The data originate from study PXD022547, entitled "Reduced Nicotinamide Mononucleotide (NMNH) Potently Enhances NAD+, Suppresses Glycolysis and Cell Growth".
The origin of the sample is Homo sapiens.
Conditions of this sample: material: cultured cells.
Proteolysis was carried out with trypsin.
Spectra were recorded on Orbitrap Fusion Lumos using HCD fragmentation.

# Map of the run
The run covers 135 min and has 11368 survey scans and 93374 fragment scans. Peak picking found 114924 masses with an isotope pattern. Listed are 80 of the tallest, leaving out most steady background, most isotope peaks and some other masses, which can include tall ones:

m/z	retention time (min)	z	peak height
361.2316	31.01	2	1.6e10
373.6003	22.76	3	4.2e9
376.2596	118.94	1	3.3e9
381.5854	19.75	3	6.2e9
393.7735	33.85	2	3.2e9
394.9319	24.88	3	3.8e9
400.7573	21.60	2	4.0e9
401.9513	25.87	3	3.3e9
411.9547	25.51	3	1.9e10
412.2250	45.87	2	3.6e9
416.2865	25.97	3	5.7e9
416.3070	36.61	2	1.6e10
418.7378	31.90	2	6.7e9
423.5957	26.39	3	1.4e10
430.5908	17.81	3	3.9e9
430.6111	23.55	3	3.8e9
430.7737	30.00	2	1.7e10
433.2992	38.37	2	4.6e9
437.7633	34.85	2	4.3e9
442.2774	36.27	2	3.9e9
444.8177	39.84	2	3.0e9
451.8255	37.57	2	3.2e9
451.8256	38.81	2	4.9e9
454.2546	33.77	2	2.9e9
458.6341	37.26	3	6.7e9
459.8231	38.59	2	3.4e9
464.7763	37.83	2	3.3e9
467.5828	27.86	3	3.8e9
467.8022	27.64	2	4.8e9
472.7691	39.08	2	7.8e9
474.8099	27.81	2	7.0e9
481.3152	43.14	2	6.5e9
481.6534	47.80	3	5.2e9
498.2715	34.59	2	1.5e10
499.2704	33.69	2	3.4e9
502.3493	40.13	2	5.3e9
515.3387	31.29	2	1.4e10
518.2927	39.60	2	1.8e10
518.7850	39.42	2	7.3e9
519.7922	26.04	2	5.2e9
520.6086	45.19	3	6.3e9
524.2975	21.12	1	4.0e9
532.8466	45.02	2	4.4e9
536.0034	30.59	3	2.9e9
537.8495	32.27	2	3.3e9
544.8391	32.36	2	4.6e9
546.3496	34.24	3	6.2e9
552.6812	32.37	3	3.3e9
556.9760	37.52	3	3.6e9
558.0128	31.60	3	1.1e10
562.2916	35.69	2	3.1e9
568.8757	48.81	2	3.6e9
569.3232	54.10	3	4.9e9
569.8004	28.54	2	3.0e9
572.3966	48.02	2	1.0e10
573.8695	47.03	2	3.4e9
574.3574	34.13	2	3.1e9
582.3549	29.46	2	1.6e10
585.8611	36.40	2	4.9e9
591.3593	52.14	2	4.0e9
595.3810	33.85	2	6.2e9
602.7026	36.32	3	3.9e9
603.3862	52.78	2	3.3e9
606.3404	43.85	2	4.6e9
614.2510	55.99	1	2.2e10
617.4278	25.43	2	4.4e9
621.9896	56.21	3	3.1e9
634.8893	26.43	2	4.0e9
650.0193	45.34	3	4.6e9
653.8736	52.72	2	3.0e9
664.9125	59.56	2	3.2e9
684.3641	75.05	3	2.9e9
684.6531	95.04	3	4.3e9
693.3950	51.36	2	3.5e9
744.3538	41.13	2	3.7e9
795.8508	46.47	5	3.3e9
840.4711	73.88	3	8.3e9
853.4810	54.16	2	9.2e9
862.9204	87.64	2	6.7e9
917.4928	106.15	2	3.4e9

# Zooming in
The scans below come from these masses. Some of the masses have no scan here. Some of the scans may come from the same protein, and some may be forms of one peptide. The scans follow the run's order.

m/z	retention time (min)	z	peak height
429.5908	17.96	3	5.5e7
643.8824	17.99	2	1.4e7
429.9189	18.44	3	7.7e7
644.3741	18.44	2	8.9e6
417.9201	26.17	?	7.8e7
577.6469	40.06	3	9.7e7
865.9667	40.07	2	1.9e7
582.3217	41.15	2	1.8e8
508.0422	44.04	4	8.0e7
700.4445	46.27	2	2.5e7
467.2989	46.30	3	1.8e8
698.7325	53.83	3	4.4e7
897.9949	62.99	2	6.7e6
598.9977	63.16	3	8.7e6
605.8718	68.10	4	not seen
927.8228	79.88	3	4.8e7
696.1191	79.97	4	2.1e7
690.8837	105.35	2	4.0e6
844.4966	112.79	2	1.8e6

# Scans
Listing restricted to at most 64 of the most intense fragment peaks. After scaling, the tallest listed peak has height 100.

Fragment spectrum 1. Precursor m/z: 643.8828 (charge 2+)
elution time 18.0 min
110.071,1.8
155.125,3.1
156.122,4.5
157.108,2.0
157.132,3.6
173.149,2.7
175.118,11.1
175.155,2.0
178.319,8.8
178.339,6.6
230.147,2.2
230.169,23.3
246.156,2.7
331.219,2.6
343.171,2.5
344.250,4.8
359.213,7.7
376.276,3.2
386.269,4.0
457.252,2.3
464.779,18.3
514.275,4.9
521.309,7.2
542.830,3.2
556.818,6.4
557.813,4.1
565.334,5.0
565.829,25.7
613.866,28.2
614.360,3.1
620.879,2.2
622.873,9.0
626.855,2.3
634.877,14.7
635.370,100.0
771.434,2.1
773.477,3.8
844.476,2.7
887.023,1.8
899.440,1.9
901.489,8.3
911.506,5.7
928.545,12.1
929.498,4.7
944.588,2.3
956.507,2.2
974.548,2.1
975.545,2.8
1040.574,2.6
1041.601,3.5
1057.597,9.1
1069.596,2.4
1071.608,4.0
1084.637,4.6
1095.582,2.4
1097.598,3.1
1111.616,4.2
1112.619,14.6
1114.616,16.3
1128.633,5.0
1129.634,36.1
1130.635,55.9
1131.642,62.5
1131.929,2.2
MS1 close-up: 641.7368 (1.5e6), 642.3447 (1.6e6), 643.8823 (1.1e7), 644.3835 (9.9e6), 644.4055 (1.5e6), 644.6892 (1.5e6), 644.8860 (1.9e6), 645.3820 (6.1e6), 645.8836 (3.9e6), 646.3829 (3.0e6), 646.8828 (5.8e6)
Explained peaks: 157.108 = y1-H2O | 175.118 = y1 | 230.169 = intact tag | 246.156 = y2 | 331.219 = a1 | 343.171 = y3-NH3 | 359.213 = b1 | 457.252 = y4 | 464.779 = y7++ | 514.275 = y5 | 521.309 = b6++ | 556.818 = b7++ | 634.877 = parent-H2O++ | 635.370 = parent-NH3++ | 773.477 = b3 | 928.545 = y7 | 1041.601 = b6
Best hit: [TMT6plex]-EGK[TMT6plex]GPNAR (90%)
Protein: Chromodomain-helicase-DNA-binding protein 4 (CHD4, Q14839)

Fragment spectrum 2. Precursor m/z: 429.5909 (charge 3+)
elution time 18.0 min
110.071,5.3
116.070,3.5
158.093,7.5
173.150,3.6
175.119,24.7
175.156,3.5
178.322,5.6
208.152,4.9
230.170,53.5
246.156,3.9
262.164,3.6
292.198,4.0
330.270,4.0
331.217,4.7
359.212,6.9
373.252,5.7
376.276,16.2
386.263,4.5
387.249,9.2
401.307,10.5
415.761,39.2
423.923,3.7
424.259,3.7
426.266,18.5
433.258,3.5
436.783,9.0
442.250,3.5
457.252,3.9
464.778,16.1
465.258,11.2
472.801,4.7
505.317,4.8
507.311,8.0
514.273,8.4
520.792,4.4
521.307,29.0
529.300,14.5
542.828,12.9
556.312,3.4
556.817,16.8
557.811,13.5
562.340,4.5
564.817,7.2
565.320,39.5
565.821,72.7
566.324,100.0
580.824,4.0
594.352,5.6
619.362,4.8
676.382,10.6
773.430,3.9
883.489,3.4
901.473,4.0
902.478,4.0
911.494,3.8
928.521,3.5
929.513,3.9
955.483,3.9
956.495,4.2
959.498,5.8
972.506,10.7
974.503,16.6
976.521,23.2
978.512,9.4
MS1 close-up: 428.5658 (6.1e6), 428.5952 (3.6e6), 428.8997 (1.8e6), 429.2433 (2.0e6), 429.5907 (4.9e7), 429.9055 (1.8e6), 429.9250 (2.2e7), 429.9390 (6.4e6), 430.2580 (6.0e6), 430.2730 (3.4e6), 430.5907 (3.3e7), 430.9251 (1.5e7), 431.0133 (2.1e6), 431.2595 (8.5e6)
The same neutral mass as scan 1, at another charge and at about the same time. The peaks in common include that scan's b1, b6++, y1, y2, y4, y5 and y7++.
Explained peaks: 158.093 = y1-NH3 | 175.119 = y1 | 230.170 = intact tag | 246.156 = y2 | 331.217 = a1 | 359.212 = b1 | 387.249 = b3++ | 415.761 = b4++ | 457.252 = y4 | 464.778 = y7++ | 514.273 = y5 | 521.307 = b6++
Best hit: [TMT6plex]-EGK[TMT6plex]GPNAR (98%)
Protein: Chromodomain-helicase-DNA-binding protein 4 (CHD4, Q14839)

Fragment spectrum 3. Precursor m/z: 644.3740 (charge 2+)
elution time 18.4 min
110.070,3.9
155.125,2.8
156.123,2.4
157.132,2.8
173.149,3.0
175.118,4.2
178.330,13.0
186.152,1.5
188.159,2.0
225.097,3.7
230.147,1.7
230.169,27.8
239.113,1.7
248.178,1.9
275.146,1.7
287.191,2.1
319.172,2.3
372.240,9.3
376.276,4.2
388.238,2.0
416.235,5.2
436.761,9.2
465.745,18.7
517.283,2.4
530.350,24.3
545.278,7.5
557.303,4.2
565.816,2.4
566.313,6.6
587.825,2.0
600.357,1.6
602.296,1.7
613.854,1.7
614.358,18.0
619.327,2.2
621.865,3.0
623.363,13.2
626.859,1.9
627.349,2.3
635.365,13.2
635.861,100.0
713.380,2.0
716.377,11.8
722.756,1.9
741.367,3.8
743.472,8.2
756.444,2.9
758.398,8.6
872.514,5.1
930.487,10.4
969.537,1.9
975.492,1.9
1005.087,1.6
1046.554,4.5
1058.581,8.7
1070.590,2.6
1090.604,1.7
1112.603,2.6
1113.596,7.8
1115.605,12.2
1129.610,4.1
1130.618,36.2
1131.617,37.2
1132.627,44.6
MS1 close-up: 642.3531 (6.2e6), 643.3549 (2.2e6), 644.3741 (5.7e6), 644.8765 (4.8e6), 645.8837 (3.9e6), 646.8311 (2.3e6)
Explained peaks: 230.169 = intact tag | 287.191 = b1 | 372.240 = y5++ | 376.276 = y1 | 388.238 = a2 | 416.235 = b2 | 436.761 = y6++ | 517.283 = a3 | 530.350 = y3 | 545.278 = b3 | 602.296 = b4 | 635.365 = parent-H2O++ | 635.861 = parent-NH3++ | 741.367 = b5-NH3 | 743.472 = y5 | 758.398 = b5 | 872.514 = y6
Best hit: [TMT6plex]-GEEGRPGK[TMT6plex] (99%)
Protein: Chromodomain-helicase-DNA-binding protein 4 (CHD4, Q14839)

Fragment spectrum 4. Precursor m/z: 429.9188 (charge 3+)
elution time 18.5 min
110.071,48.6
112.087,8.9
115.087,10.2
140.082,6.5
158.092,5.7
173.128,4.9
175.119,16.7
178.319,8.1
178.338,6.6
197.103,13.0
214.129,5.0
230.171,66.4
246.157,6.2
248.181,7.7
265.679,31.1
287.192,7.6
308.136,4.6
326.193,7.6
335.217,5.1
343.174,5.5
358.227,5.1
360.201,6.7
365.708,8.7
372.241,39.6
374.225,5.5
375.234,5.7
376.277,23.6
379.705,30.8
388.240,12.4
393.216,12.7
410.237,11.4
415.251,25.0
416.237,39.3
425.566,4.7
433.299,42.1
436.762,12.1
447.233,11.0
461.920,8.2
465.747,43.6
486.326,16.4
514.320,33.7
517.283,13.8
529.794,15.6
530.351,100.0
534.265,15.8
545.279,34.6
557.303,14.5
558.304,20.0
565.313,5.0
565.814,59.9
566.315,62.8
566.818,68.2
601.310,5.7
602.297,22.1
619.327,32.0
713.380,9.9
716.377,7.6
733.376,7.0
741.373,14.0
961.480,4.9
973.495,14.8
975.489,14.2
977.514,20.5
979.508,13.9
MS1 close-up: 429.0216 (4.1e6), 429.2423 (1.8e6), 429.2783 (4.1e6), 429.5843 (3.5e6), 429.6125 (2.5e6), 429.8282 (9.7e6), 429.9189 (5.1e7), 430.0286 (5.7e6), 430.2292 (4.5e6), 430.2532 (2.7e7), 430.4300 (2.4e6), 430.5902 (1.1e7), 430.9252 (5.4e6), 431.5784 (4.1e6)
The same neutral mass as scan 3, in a different charge state and at about the same time. Recurring here: that scan's b1, b2, b3, b4, y1, y3, y5++ and y6++.
Explained peaks: 112.087 = Imm-R-NH3 | 230.171 = intact tag | 265.679 = y3++ | 287.192 = b1 | 335.217 = y4-NH3++ | 343.174 = int. EGR | 372.241 = y5++ | 376.277 = y1 | 379.705 = b5++ | 388.240 = a2 | 416.237 = b2 | 433.299 = y2 | 436.762 = y6++ | 517.283 = a3 | 530.351 = y3 | 545.279 = b3 | 602.297 = b4 | 741.373 = b5-NH3
Best hit: [TMT6plex]-GEEGRPGK[TMT6plex] (99%)
Protein: Chromodomain-helicase-DNA-binding protein 4 (CHD4, Q14839)

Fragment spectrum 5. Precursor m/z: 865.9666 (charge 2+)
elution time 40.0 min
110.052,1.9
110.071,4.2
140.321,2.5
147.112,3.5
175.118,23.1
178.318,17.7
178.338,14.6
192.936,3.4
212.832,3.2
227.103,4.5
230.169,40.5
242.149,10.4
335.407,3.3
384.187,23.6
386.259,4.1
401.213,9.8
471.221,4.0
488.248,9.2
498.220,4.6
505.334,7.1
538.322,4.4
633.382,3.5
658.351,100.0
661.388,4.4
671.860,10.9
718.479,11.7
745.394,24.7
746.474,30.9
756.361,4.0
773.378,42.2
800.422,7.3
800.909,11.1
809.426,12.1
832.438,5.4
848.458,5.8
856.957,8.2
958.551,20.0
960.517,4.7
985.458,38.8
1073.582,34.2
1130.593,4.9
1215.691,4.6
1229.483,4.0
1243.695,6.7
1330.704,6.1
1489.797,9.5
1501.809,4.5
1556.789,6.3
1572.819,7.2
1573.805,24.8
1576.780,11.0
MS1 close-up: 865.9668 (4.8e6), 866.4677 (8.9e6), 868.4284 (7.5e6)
Explained peaks: 175.118 = y1 | 227.103 = int. PE | 230.169 = intact tag | 242.149 = b2 | 384.187 = y3-NH3 | 401.213 = y3 | 471.221 = y4-NH3 | 488.248 = y4 | 498.220 = int. PDDGI | 505.334 = int. FK[TMT6plex] | 658.351 = y6 | 671.860 = y10++ | 718.479 = a4 | 745.394 = y11++ | 746.474 = b4 | 773.378 = y7 | 800.422 = y12-H2O++ | 800.909 = y12-NH3++ | 809.426 = y12++ | 856.957 = parent-H2O++ | 958.551 = b6 | 985.458 = y9 | 1073.582 = b7 | 1130.593 = b8 | 1215.691 = a9 | 1243.695 = b9
Best hit: IQFK[TMT6plex]PDDGISPER (99%)
Protein: Far upstream element-binding protein 3 (FUBP3, Q96I24)

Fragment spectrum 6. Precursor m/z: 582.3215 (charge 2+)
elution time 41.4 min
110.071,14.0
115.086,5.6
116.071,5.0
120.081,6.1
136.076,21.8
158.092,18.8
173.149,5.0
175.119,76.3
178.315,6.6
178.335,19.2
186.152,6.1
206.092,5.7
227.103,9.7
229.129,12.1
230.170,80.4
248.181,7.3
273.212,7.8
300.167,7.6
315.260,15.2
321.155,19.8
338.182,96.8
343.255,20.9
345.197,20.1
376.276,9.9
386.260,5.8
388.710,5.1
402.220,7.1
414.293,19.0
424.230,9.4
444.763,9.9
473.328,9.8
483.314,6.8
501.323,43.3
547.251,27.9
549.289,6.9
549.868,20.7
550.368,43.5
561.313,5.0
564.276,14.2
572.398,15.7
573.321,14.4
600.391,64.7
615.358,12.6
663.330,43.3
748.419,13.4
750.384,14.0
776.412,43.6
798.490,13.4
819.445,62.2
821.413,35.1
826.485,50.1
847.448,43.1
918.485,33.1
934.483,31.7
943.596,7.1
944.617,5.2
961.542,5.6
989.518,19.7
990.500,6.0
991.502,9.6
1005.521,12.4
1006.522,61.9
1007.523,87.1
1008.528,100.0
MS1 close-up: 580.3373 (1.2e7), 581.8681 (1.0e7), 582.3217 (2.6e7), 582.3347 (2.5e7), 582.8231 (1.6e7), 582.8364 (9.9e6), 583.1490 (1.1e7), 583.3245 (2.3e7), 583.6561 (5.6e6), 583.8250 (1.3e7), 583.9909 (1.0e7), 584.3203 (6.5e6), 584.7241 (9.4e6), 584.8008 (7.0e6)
Explained peaks: 120.081 = Imm-F | 158.092 = y1-NH3 | 175.119 = y1 | 229.129 = y2-NH3 | 230.170 = intact tag | 300.167 = y3-NH3 | 345.197 = b1 | 402.220 = b2 | 501.323 = y5 | 549.289 = b3 | 573.321 = parent-H2O++ | 615.358 = y7 | 663.330 = b5 | 748.419 = a6 | 776.412 = b6 | 819.445 = y9 | 847.448 = b7 | 918.485 = b8 | 989.518 = b9
Best hit: [TMT6plex]-DGFGGLAAAR (99%)
Protein: Far upstream element-binding protein 3 (FUBP3, Q96I24)
Likely also present: [TMT6plex]-LASVPEYR/2 at m/z 582.33, with 338.182 = y2 | 414.293 = b2 | 564.276 = y4 | 600.391 = b4 | 821.413 = y7 | 826.485 = b6

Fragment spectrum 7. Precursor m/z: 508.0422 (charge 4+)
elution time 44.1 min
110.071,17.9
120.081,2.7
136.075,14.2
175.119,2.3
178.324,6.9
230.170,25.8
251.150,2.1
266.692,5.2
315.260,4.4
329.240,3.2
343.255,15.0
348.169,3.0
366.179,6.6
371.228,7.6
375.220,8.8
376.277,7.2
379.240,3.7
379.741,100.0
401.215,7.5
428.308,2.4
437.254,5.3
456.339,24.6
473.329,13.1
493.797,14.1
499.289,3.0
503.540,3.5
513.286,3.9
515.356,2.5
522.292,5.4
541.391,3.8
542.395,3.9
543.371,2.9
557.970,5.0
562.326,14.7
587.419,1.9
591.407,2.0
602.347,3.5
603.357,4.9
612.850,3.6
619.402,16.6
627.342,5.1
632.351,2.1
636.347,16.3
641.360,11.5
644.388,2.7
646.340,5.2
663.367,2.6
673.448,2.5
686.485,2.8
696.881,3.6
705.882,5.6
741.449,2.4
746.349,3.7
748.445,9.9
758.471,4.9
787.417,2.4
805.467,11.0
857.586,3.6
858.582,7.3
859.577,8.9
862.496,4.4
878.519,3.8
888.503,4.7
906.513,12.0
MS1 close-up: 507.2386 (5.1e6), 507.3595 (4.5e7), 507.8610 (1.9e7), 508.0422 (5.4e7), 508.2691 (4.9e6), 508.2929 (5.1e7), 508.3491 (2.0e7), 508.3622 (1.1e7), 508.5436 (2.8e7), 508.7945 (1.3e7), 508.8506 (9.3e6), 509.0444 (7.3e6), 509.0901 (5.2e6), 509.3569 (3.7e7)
Explained peaks: 110.071 = Imm-H | 136.075 = Imm-Y | 230.170 = intact tag | 251.150 = int. HL | 266.692 = y2++ | 315.260 = a1 | 343.255 = b1 | 366.179 = int. HLD | 371.228 = y4-NH3++ | 375.220 = y7+++ | 376.277 = y1 | 379.741 = y4++ | 437.254 = y5++ | 456.339 = b2 | 493.797 = y6++ | 503.540 = parent-H2O++++ | 513.286 = b7-H2O++ | 515.356 = y2-NH3 | 522.292 = b7++ | 562.326 = y7++ | 591.407 = a3 | 612.850 = y8++ | 619.402 = b3 | 627.342 = b9-H2O++ | 632.351 = y9-H2O++ | 636.347 = b9++ | 641.360 = y9++ | 644.388 = y3-NH3 | 696.881 = y10-H2O++ | 705.882 = y10++ | 741.449 = y4-NH3 | 748.445 = b4 | 758.471 = y4 | 787.417 = y11++ | 805.467 = b5 | 878.519 = a6 | 888.503 = b6-H2O | 906.513 = b6
Best hit: [TMT6plex]-ILYEGTHLDPERK[TMT6plex] (99%)
Protein: Cytochrome c oxidase assembly protein COX20, mitochondrial (COX20, Q5RI15)

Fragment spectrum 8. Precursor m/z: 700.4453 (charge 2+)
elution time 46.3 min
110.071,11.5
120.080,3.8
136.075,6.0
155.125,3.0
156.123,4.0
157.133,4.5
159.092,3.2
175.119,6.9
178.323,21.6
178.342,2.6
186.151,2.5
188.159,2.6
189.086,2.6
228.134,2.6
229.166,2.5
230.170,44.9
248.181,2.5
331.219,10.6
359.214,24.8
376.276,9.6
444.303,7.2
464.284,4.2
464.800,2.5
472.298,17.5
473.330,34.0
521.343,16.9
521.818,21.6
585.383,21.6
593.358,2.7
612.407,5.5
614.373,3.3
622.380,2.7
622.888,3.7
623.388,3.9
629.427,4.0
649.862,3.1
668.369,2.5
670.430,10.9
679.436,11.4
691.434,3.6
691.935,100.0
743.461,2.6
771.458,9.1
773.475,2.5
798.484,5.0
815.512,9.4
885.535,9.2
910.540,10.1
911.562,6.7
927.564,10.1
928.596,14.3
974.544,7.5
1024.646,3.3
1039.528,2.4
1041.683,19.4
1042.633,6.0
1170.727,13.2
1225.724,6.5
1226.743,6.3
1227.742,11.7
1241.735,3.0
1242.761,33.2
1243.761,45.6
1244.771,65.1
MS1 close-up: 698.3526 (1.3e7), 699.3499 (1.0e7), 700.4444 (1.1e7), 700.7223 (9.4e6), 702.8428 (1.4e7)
Explained peaks: 159.092 = Imm-W | 230.170 = intact tag | 331.219 = a1 | 359.214 = b1 | 376.276 = y1 | 444.303 = a2 | 464.284 = b5++ | 464.800 = y5++ | 472.298 = b2 | 473.330 = y2 | 521.343 = y6++ | 585.383 = b3 | 612.407 = y3-NH3 | 629.427 = y3 | 691.434 = parent-H2O++ | 691.935 = parent-NH3++ | 771.458 = b4 | 798.484 = y4-NH3 | 815.512 = y4 | 910.540 = b5-NH3 | 911.562 = y5-NH3 | 927.564 = b5 | 928.596 = y5 | 1024.646 = y6-NH3 | 1041.683 = y6
Best hit: [TMT6plex]-EILWRPK[TMT6plex] (99%)
Protein: Asparagine synthetase [glutamine-hydrolyzing] (ASNS, P08243)

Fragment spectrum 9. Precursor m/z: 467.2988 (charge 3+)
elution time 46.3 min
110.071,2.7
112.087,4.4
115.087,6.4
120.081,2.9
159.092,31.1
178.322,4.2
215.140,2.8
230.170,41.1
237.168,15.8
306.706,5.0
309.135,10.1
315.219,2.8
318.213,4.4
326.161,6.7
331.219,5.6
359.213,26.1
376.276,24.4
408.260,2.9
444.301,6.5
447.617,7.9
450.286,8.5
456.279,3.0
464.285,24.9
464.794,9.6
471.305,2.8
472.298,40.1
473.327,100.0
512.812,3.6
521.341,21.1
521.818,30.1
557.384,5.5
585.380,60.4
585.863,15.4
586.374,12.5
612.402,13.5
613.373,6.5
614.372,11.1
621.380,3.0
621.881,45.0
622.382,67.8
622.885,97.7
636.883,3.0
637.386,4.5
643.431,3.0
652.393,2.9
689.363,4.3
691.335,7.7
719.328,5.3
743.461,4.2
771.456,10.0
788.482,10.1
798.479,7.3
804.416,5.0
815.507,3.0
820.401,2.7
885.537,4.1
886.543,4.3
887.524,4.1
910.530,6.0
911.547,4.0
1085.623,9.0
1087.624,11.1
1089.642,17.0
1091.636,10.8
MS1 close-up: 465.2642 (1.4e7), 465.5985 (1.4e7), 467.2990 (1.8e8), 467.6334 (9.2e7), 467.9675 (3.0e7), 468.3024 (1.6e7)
Same neutral mass as scan 8, at another charge and at about the same time. Shared peaks include that scan's b2, b3, b4, b5++, y1, y2, y4 and y6++.
Explained peaks: 112.087 = Imm-R-NH3 | 159.092 = Imm-W | 230.170 = intact tag | 237.168 = y2++ | 306.706 = y3-NH3++ | 315.219 = y3++ | 331.219 = a1 | 359.213 = b1 | 376.276 = y1 | 408.260 = y4++ | 444.301 = a2 | 464.285 = b5++ | 472.298 = b2 | 473.327 = y2 | 512.812 = b6++ | 521.341 = y6++ | 557.384 = a3 | 585.380 = b3 | 612.402 = y3-NH3 | 743.461 = a4 | 771.456 = b4 | 798.479 = y4-NH3 | 815.507 = y4 | 910.530 = b5-NH3
Best hit: [TMT6plex]-EILWRPK[TMT6plex] (99%)
Protein: Asparagine synthetase [glutamine-hydrolyzing] (ASNS, P08243)

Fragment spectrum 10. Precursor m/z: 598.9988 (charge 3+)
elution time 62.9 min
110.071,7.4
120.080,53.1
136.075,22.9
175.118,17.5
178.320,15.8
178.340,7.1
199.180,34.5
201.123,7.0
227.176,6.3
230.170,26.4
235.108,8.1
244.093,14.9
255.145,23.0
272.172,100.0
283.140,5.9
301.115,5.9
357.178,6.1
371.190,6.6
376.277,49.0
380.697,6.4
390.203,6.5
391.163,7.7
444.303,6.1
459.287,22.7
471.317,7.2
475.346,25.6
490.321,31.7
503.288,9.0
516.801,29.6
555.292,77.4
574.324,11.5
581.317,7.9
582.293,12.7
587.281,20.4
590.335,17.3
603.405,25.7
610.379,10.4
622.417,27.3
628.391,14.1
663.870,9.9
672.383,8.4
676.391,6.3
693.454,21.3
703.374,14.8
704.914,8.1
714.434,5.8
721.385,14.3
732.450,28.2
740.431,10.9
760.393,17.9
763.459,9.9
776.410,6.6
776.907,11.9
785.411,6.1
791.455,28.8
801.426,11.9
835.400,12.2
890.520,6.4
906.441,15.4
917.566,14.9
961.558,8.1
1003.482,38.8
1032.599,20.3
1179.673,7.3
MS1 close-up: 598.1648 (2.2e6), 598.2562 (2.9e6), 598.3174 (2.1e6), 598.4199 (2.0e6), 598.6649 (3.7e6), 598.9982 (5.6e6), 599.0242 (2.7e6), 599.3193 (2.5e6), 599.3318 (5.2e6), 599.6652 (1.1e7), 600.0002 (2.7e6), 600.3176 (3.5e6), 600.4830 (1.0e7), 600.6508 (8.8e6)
Explained peaks: 120.080 = Imm-F | 230.170 = intact tag | 244.093 = int. AGD | 301.115 = int. GAGD | 376.277 = y1 | 390.203 = b1 | 475.346 = y2 | 503.288 = b2 | 574.324 = b3 | 622.417 = y3 | 693.454 = y4 | 703.374 = b4 | 760.393 = b5 | 890.520 = y6-NH3 | 1003.482 = b8
Best hit: [TMT6plex]-C[Carbamidomethyl]LAEGAGDVAFVK[TMT6plex] (99%)
Protein: Melanotransferrin (MELTF, P08582)
Likely also present: [TMT6plex]-ITPSYVAFTPEGER/3 at m/z 599.32, with 175.118 = y1 | 444.303 = b2 | 587.281 = y5 | 628.391 = b4 | 791.455 = b5 | 835.400 = y7 | 906.441 = y8 | 961.558 = b7

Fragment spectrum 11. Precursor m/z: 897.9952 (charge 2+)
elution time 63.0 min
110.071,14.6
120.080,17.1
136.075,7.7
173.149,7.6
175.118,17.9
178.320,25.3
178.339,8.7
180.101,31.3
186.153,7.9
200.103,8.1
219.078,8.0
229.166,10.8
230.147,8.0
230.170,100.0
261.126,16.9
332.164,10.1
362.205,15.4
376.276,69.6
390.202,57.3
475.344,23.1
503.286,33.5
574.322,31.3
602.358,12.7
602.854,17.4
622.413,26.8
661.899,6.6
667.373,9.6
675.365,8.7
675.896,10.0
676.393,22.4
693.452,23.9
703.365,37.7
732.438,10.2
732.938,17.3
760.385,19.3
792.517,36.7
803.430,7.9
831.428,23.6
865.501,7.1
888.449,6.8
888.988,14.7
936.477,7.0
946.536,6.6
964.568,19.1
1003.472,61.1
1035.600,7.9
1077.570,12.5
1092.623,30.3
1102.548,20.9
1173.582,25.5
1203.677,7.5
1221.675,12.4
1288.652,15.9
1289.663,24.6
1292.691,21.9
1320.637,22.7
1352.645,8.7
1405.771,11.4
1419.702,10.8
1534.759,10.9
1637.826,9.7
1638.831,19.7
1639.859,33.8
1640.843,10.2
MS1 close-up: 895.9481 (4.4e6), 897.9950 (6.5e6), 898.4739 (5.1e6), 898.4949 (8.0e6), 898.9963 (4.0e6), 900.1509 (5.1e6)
The same neutral mass as scan 10, at another charge and at about the same time. Recurring here: that scan's b3, b4, b5, b8, y1, y2, y3 and y4.
Explained peaks: 120.080 = Imm-F | 230.170 = intact tag | 362.205 = a1 | 376.276 = y1 | 390.202 = b1 | 475.344 = y2 | 503.286 = b2 | 574.322 = b3 | 622.413 = y3 | 675.365 = a4 | 693.452 = y4 | 703.365 = b4 | 760.385 = b5 | 792.517 = y5 | 803.430 = a6 | 831.428 = b6 | 888.449 = b7 | 888.988 = parent-H2O++ | 964.568 = y7 | 1003.472 = b8 | 1035.600 = y8 | 1092.623 = y9 | 1102.548 = b9 | 1173.582 = b10 | 1221.675 = y10 | 1292.691 = y11 | 1320.637 = b11 | 1405.771 = y12 | 1419.702 = b12
Best hit: [TMT6plex]-C[Carbamidomethyl]LAEGAGDVAFVK[TMT6plex] (99%)
Protein: Melanotransferrin (MELTF, P08582)

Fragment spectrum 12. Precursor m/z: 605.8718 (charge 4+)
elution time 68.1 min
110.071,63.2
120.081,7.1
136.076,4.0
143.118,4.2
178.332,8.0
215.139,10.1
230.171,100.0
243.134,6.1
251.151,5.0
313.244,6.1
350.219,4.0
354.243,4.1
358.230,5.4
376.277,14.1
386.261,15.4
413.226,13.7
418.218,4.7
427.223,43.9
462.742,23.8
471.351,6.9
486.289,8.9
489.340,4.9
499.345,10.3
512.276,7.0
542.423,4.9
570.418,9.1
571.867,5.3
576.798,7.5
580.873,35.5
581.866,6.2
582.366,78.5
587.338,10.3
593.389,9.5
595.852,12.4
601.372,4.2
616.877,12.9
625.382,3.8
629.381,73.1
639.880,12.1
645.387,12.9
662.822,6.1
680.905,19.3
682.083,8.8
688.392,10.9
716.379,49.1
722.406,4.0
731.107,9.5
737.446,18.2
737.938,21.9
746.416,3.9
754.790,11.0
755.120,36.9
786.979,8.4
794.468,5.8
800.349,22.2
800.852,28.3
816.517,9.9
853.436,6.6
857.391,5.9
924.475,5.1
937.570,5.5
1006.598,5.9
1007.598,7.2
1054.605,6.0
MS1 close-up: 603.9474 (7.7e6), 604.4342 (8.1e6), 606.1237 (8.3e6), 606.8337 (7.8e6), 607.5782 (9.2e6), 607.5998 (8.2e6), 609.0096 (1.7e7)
Explained peaks: 120.081 = Imm-F | 230.171 = intact tag | 376.277 = y1 | 571.867 = b9++ | 582.366 = y6++ | 601.372 = parent-H2O++++ | 625.382 = y13+++ | 629.381 = b10++ | 639.880 = y7++ | 682.083 = y15+++ | 722.406 = b12++ | 794.468 = y10-NH3++ | 816.517 = b6 | 937.570 = y13++
Best hit: [TMT6plex]-FAVGIVIGRN[Deamidated]GEMIK[TMT6plex]K[TMT6plex] (45%)
Protein: Far upstream element-binding protein 3 (FUBP3, Q96I24) (or a close relative), if the peptide is right

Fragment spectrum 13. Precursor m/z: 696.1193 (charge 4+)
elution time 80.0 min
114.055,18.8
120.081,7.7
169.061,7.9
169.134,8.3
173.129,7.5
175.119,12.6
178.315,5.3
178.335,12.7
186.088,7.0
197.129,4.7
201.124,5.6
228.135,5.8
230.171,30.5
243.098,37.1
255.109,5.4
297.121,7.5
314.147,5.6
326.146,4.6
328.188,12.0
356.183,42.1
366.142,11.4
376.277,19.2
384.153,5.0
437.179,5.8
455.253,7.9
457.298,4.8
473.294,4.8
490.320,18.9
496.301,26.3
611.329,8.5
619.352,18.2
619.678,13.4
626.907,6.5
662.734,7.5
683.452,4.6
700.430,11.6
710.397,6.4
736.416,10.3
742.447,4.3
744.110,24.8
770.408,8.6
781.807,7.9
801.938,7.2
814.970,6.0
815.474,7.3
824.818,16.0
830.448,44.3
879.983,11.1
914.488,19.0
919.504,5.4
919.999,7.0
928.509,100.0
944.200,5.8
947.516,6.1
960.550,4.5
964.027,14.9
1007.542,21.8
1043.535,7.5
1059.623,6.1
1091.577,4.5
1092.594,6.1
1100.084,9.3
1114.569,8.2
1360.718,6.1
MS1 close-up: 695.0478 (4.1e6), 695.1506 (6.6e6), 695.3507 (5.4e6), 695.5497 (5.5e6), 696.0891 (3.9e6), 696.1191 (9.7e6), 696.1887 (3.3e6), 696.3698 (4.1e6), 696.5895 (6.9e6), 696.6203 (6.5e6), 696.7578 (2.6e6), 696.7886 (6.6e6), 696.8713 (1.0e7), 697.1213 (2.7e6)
Explained peaks: 114.055 = b1 | 120.081 = Imm-F | 169.134 = int. PV-CO | 175.119 = y1 | 186.088 = int. QG | 197.129 = int. PV | 228.135 = int. VQ | 230.171 = intact tag | 243.098 = b2 | 314.147 = int. QGQ | 328.188 = a3 | 356.183 = b3 | 455.253 = b4 | 496.301 = y4 | 611.329 = y5 | 710.397 = y6 | 736.416 = y11++ | 742.447 = int. PVGMK[TMT6plex] | 801.938 = y12++ | 830.448 = y13++ | 879.983 = y14++ | 914.488 = y8 | 919.504 = y15-H2O++ | 919.999 = y15-NH3++ | 928.509 = y15++ | 964.027 = y16++ | 1007.542 = y17++ | 1043.535 = y9 | 1091.577 = y19-NH3++ | 1100.084 = y19++ | 1114.569 = y10
Best hit: [Acetyl]-AELVQGQSAPVGMK[TMT6plex]AEGFVDALHR (99%)
Protein: Far upstream element-binding protein 3 (FUBP3, Q96I24)

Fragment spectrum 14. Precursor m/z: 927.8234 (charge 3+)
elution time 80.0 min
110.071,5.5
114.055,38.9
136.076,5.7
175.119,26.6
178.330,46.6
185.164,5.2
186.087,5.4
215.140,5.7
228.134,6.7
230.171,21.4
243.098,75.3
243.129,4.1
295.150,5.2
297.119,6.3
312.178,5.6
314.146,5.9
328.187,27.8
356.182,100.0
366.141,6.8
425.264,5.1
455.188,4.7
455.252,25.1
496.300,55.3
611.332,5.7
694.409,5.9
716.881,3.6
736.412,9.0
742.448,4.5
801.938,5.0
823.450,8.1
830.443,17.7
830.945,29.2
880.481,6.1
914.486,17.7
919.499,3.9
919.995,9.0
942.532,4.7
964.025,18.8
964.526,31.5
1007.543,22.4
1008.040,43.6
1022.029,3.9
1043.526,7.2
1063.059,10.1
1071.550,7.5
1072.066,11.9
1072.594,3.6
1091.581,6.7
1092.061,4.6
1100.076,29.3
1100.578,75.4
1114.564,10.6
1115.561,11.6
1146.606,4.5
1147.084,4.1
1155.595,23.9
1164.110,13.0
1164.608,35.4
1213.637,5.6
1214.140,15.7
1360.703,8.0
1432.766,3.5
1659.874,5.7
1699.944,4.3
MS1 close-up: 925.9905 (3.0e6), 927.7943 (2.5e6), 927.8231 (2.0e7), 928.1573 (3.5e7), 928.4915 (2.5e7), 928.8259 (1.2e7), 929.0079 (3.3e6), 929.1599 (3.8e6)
Same neutral mass as scan 13, in a different charge state and at about the same time. Recurring here: scan 13's y9, y10, y11++, y12++, y13++, y16++, y17++ and y19++.
Explained peaks: 110.071 = Imm-H | 114.055 = b1 | 175.119 = y1 | 186.087 = int. QG | 228.134 = int. VQ | 230.171 = intact tag | 243.098 = b2 | 295.150 = y2-NH3 | 312.178 = y2 | 314.146 = int. QGQ | 328.187 = a3 | 356.182 = b3 | 425.264 = y3 | 455.252 = b4 | 496.300 = y4 | 611.332 = y5 | 736.412 = y11++ | 742.448 = int. PVGMK[TMT6plex] | 801.938 = y12++ | 830.443 = y13++ | 830.945 = y13++ M+1 | 914.486 = y8 | 919.499 = y15-H2O++ | 919.995 = y15-NH3++ | 964.025 = y16++ | 964.526 = y16++ M+1 | 1007.543 = y17++ | 1008.040 = y17++ M+1 | 1043.526 = y9 | 1063.059 = y18-NH3++ | 1100.076 = y19++ | 1100.578 = y19++ M+1 | 1114.564 = y10 | 1115.561 = y10 M+1 | 1155.595 = y20-NH3++ | 1164.110 = y20++ | 1164.608 = y20++ M+1 | 1213.637 = y21++ | 1214.140 = y21++ M+1 | 1659.874 = y13
Best hit: [Acetyl]-AELVQGQSAPVGMK[TMT6plex]AEGFVDALHR (99%)
Protein: Far upstream element-binding protein 3 (FUBP3, Q96I24)

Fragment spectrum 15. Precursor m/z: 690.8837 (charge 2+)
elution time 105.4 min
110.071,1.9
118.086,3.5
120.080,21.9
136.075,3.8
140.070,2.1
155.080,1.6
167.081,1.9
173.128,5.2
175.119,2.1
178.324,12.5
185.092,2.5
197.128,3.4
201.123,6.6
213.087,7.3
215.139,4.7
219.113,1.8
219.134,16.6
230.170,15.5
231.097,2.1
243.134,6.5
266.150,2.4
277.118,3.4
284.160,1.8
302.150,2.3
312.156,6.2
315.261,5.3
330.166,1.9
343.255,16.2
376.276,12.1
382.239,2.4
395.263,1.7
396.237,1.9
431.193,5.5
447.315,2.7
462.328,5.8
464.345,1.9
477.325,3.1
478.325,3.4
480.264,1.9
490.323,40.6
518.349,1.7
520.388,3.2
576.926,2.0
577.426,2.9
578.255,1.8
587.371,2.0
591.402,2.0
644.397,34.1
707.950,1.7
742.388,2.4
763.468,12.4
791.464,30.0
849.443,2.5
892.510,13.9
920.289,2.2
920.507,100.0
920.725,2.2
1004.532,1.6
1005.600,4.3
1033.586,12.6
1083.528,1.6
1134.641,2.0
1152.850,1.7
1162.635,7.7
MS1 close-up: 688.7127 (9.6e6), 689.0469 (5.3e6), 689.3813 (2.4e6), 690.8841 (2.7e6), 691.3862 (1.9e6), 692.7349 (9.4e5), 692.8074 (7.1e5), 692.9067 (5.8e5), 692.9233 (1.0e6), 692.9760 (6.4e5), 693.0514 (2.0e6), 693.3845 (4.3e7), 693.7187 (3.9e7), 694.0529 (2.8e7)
Explained peaks: 118.086 = y1 | 120.080 = Imm-F | 155.080 = int. PG | 201.123 = y2-H2O | 213.087 = int. ET-H2O | 215.139 = int. EI-CO | 219.134 = y2 | 230.170 = intact tag | 231.097 = int. ET | 243.134 = int. EI | 277.118 = int. FE | 302.150 = int. FPG | 315.261 = a1 | 330.166 = y3-H2O | 343.255 = b1 | 431.193 = int. PGFE | 462.328 = a2 | 490.323 = b2 | 587.371 = b3 | 644.397 = b4 | 763.468 = a5 | 791.464 = b5 | 892.510 = a6 | 920.507 = b6 | 1005.600 = a7 | 1033.586 = b7 | 1134.641 = a8 | 1162.635 = b8
Best hit: [TMT6plex]-LFPGFEIETV (99%)
Protein: Asparagine synthetase [glutamine-hydrolyzing] (ASNS, P08243)

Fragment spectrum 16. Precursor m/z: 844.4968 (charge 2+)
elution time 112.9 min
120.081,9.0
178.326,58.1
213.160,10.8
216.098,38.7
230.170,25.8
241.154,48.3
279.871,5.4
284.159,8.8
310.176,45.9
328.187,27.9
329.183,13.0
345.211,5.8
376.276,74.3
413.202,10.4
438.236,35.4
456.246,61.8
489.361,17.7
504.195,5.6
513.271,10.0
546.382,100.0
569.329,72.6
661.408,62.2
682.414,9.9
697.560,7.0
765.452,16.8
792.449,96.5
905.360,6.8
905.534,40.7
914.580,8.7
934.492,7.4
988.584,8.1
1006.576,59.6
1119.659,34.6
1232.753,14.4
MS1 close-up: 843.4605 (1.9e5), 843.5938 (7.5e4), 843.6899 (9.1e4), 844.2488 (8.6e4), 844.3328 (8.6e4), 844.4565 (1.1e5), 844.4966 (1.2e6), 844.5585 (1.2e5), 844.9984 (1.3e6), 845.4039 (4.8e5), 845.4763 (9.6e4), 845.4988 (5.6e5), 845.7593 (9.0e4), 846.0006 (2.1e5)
Explained peaks: none made
Best hit: not identified

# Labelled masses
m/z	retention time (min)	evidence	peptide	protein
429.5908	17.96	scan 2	[TMT6plex]-EGK[TMT6plex]GPNAR	CHD4
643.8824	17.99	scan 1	[TMT6plex]-EGK[TMT6plex]GPNAR	CHD4
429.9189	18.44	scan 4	[TMT6plex]-GEEGRPGK[TMT6plex]	CHD4
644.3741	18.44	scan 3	[TMT6plex]-GEEGRPGK[TMT6plex]	CHD4
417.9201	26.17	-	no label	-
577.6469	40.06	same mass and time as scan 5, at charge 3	IQFK[TMT6plex]PDDGISPER	FUBP3
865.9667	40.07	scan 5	IQFK[TMT6plex]PDDGISPER	FUBP3
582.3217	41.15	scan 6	[TMT6plex]-DGFGGLAAAR	FUBP3
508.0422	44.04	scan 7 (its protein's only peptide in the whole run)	[TMT6plex]-ILYEGTHLDPERK[TMT6plex]	COX20 (rests on one peptide)
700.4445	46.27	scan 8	[TMT6plex]-EILWRPK[TMT6plex]	ASNS
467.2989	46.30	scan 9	[TMT6plex]-EILWRPK[TMT6plex]	ASNS
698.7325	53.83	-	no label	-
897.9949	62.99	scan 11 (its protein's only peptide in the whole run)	[TMT6plex]-C[Carbamidomethyl]LAEGAGDVAFVK[TMT6plex]	MELTF (rests on one peptide)
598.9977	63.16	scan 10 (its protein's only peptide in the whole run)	[TMT6plex]-C[Carbamidomethyl]LAEGAGDVAFVK[TMT6plex]	MELTF (rests on one peptide)
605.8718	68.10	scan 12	[TMT6plex]-FAVGIVIGRN[Deamidated]GEMIK[TMT6plex]K[TMT6plex] (only a guess)	FUBP3 (or a close relative), if the peptide is right
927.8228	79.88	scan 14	[Acetyl]-AELVQGQSAPVGMK[TMT6plex]AEGFVDALHR	FUBP3
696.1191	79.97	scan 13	[Acetyl]-AELVQGQSAPVGMK[TMT6plex]AEGFVDALHR	FUBP3
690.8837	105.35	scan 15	[TMT6plex]-LFPGFEIETV	ASNS
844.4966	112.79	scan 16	no label	-

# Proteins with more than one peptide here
- Scans 1, 2, 3 and 4: 2 peptides of Chromodomain-helicase-DNA-binding protein 4 (CHD4, Q14839). These scans cover residues 264-271 and 680-687 of its 1912 residues.
- Scans 5, 6, 13 and 14: 3 peptides of Far upstream element-binding protein 3 (FUBP3, Q96I24). These scans cover residues 2-25, 287-299 and 328-337 of its 572 residues. Scan 12 may belong here too.
- Scans 8, 9 and 15: 2 peptides of Asparagine synthetase [glutamine-hydrolyzing] (ASNS, P08243). These scans cover residues 222-231 and 461-467 of its 561 residues.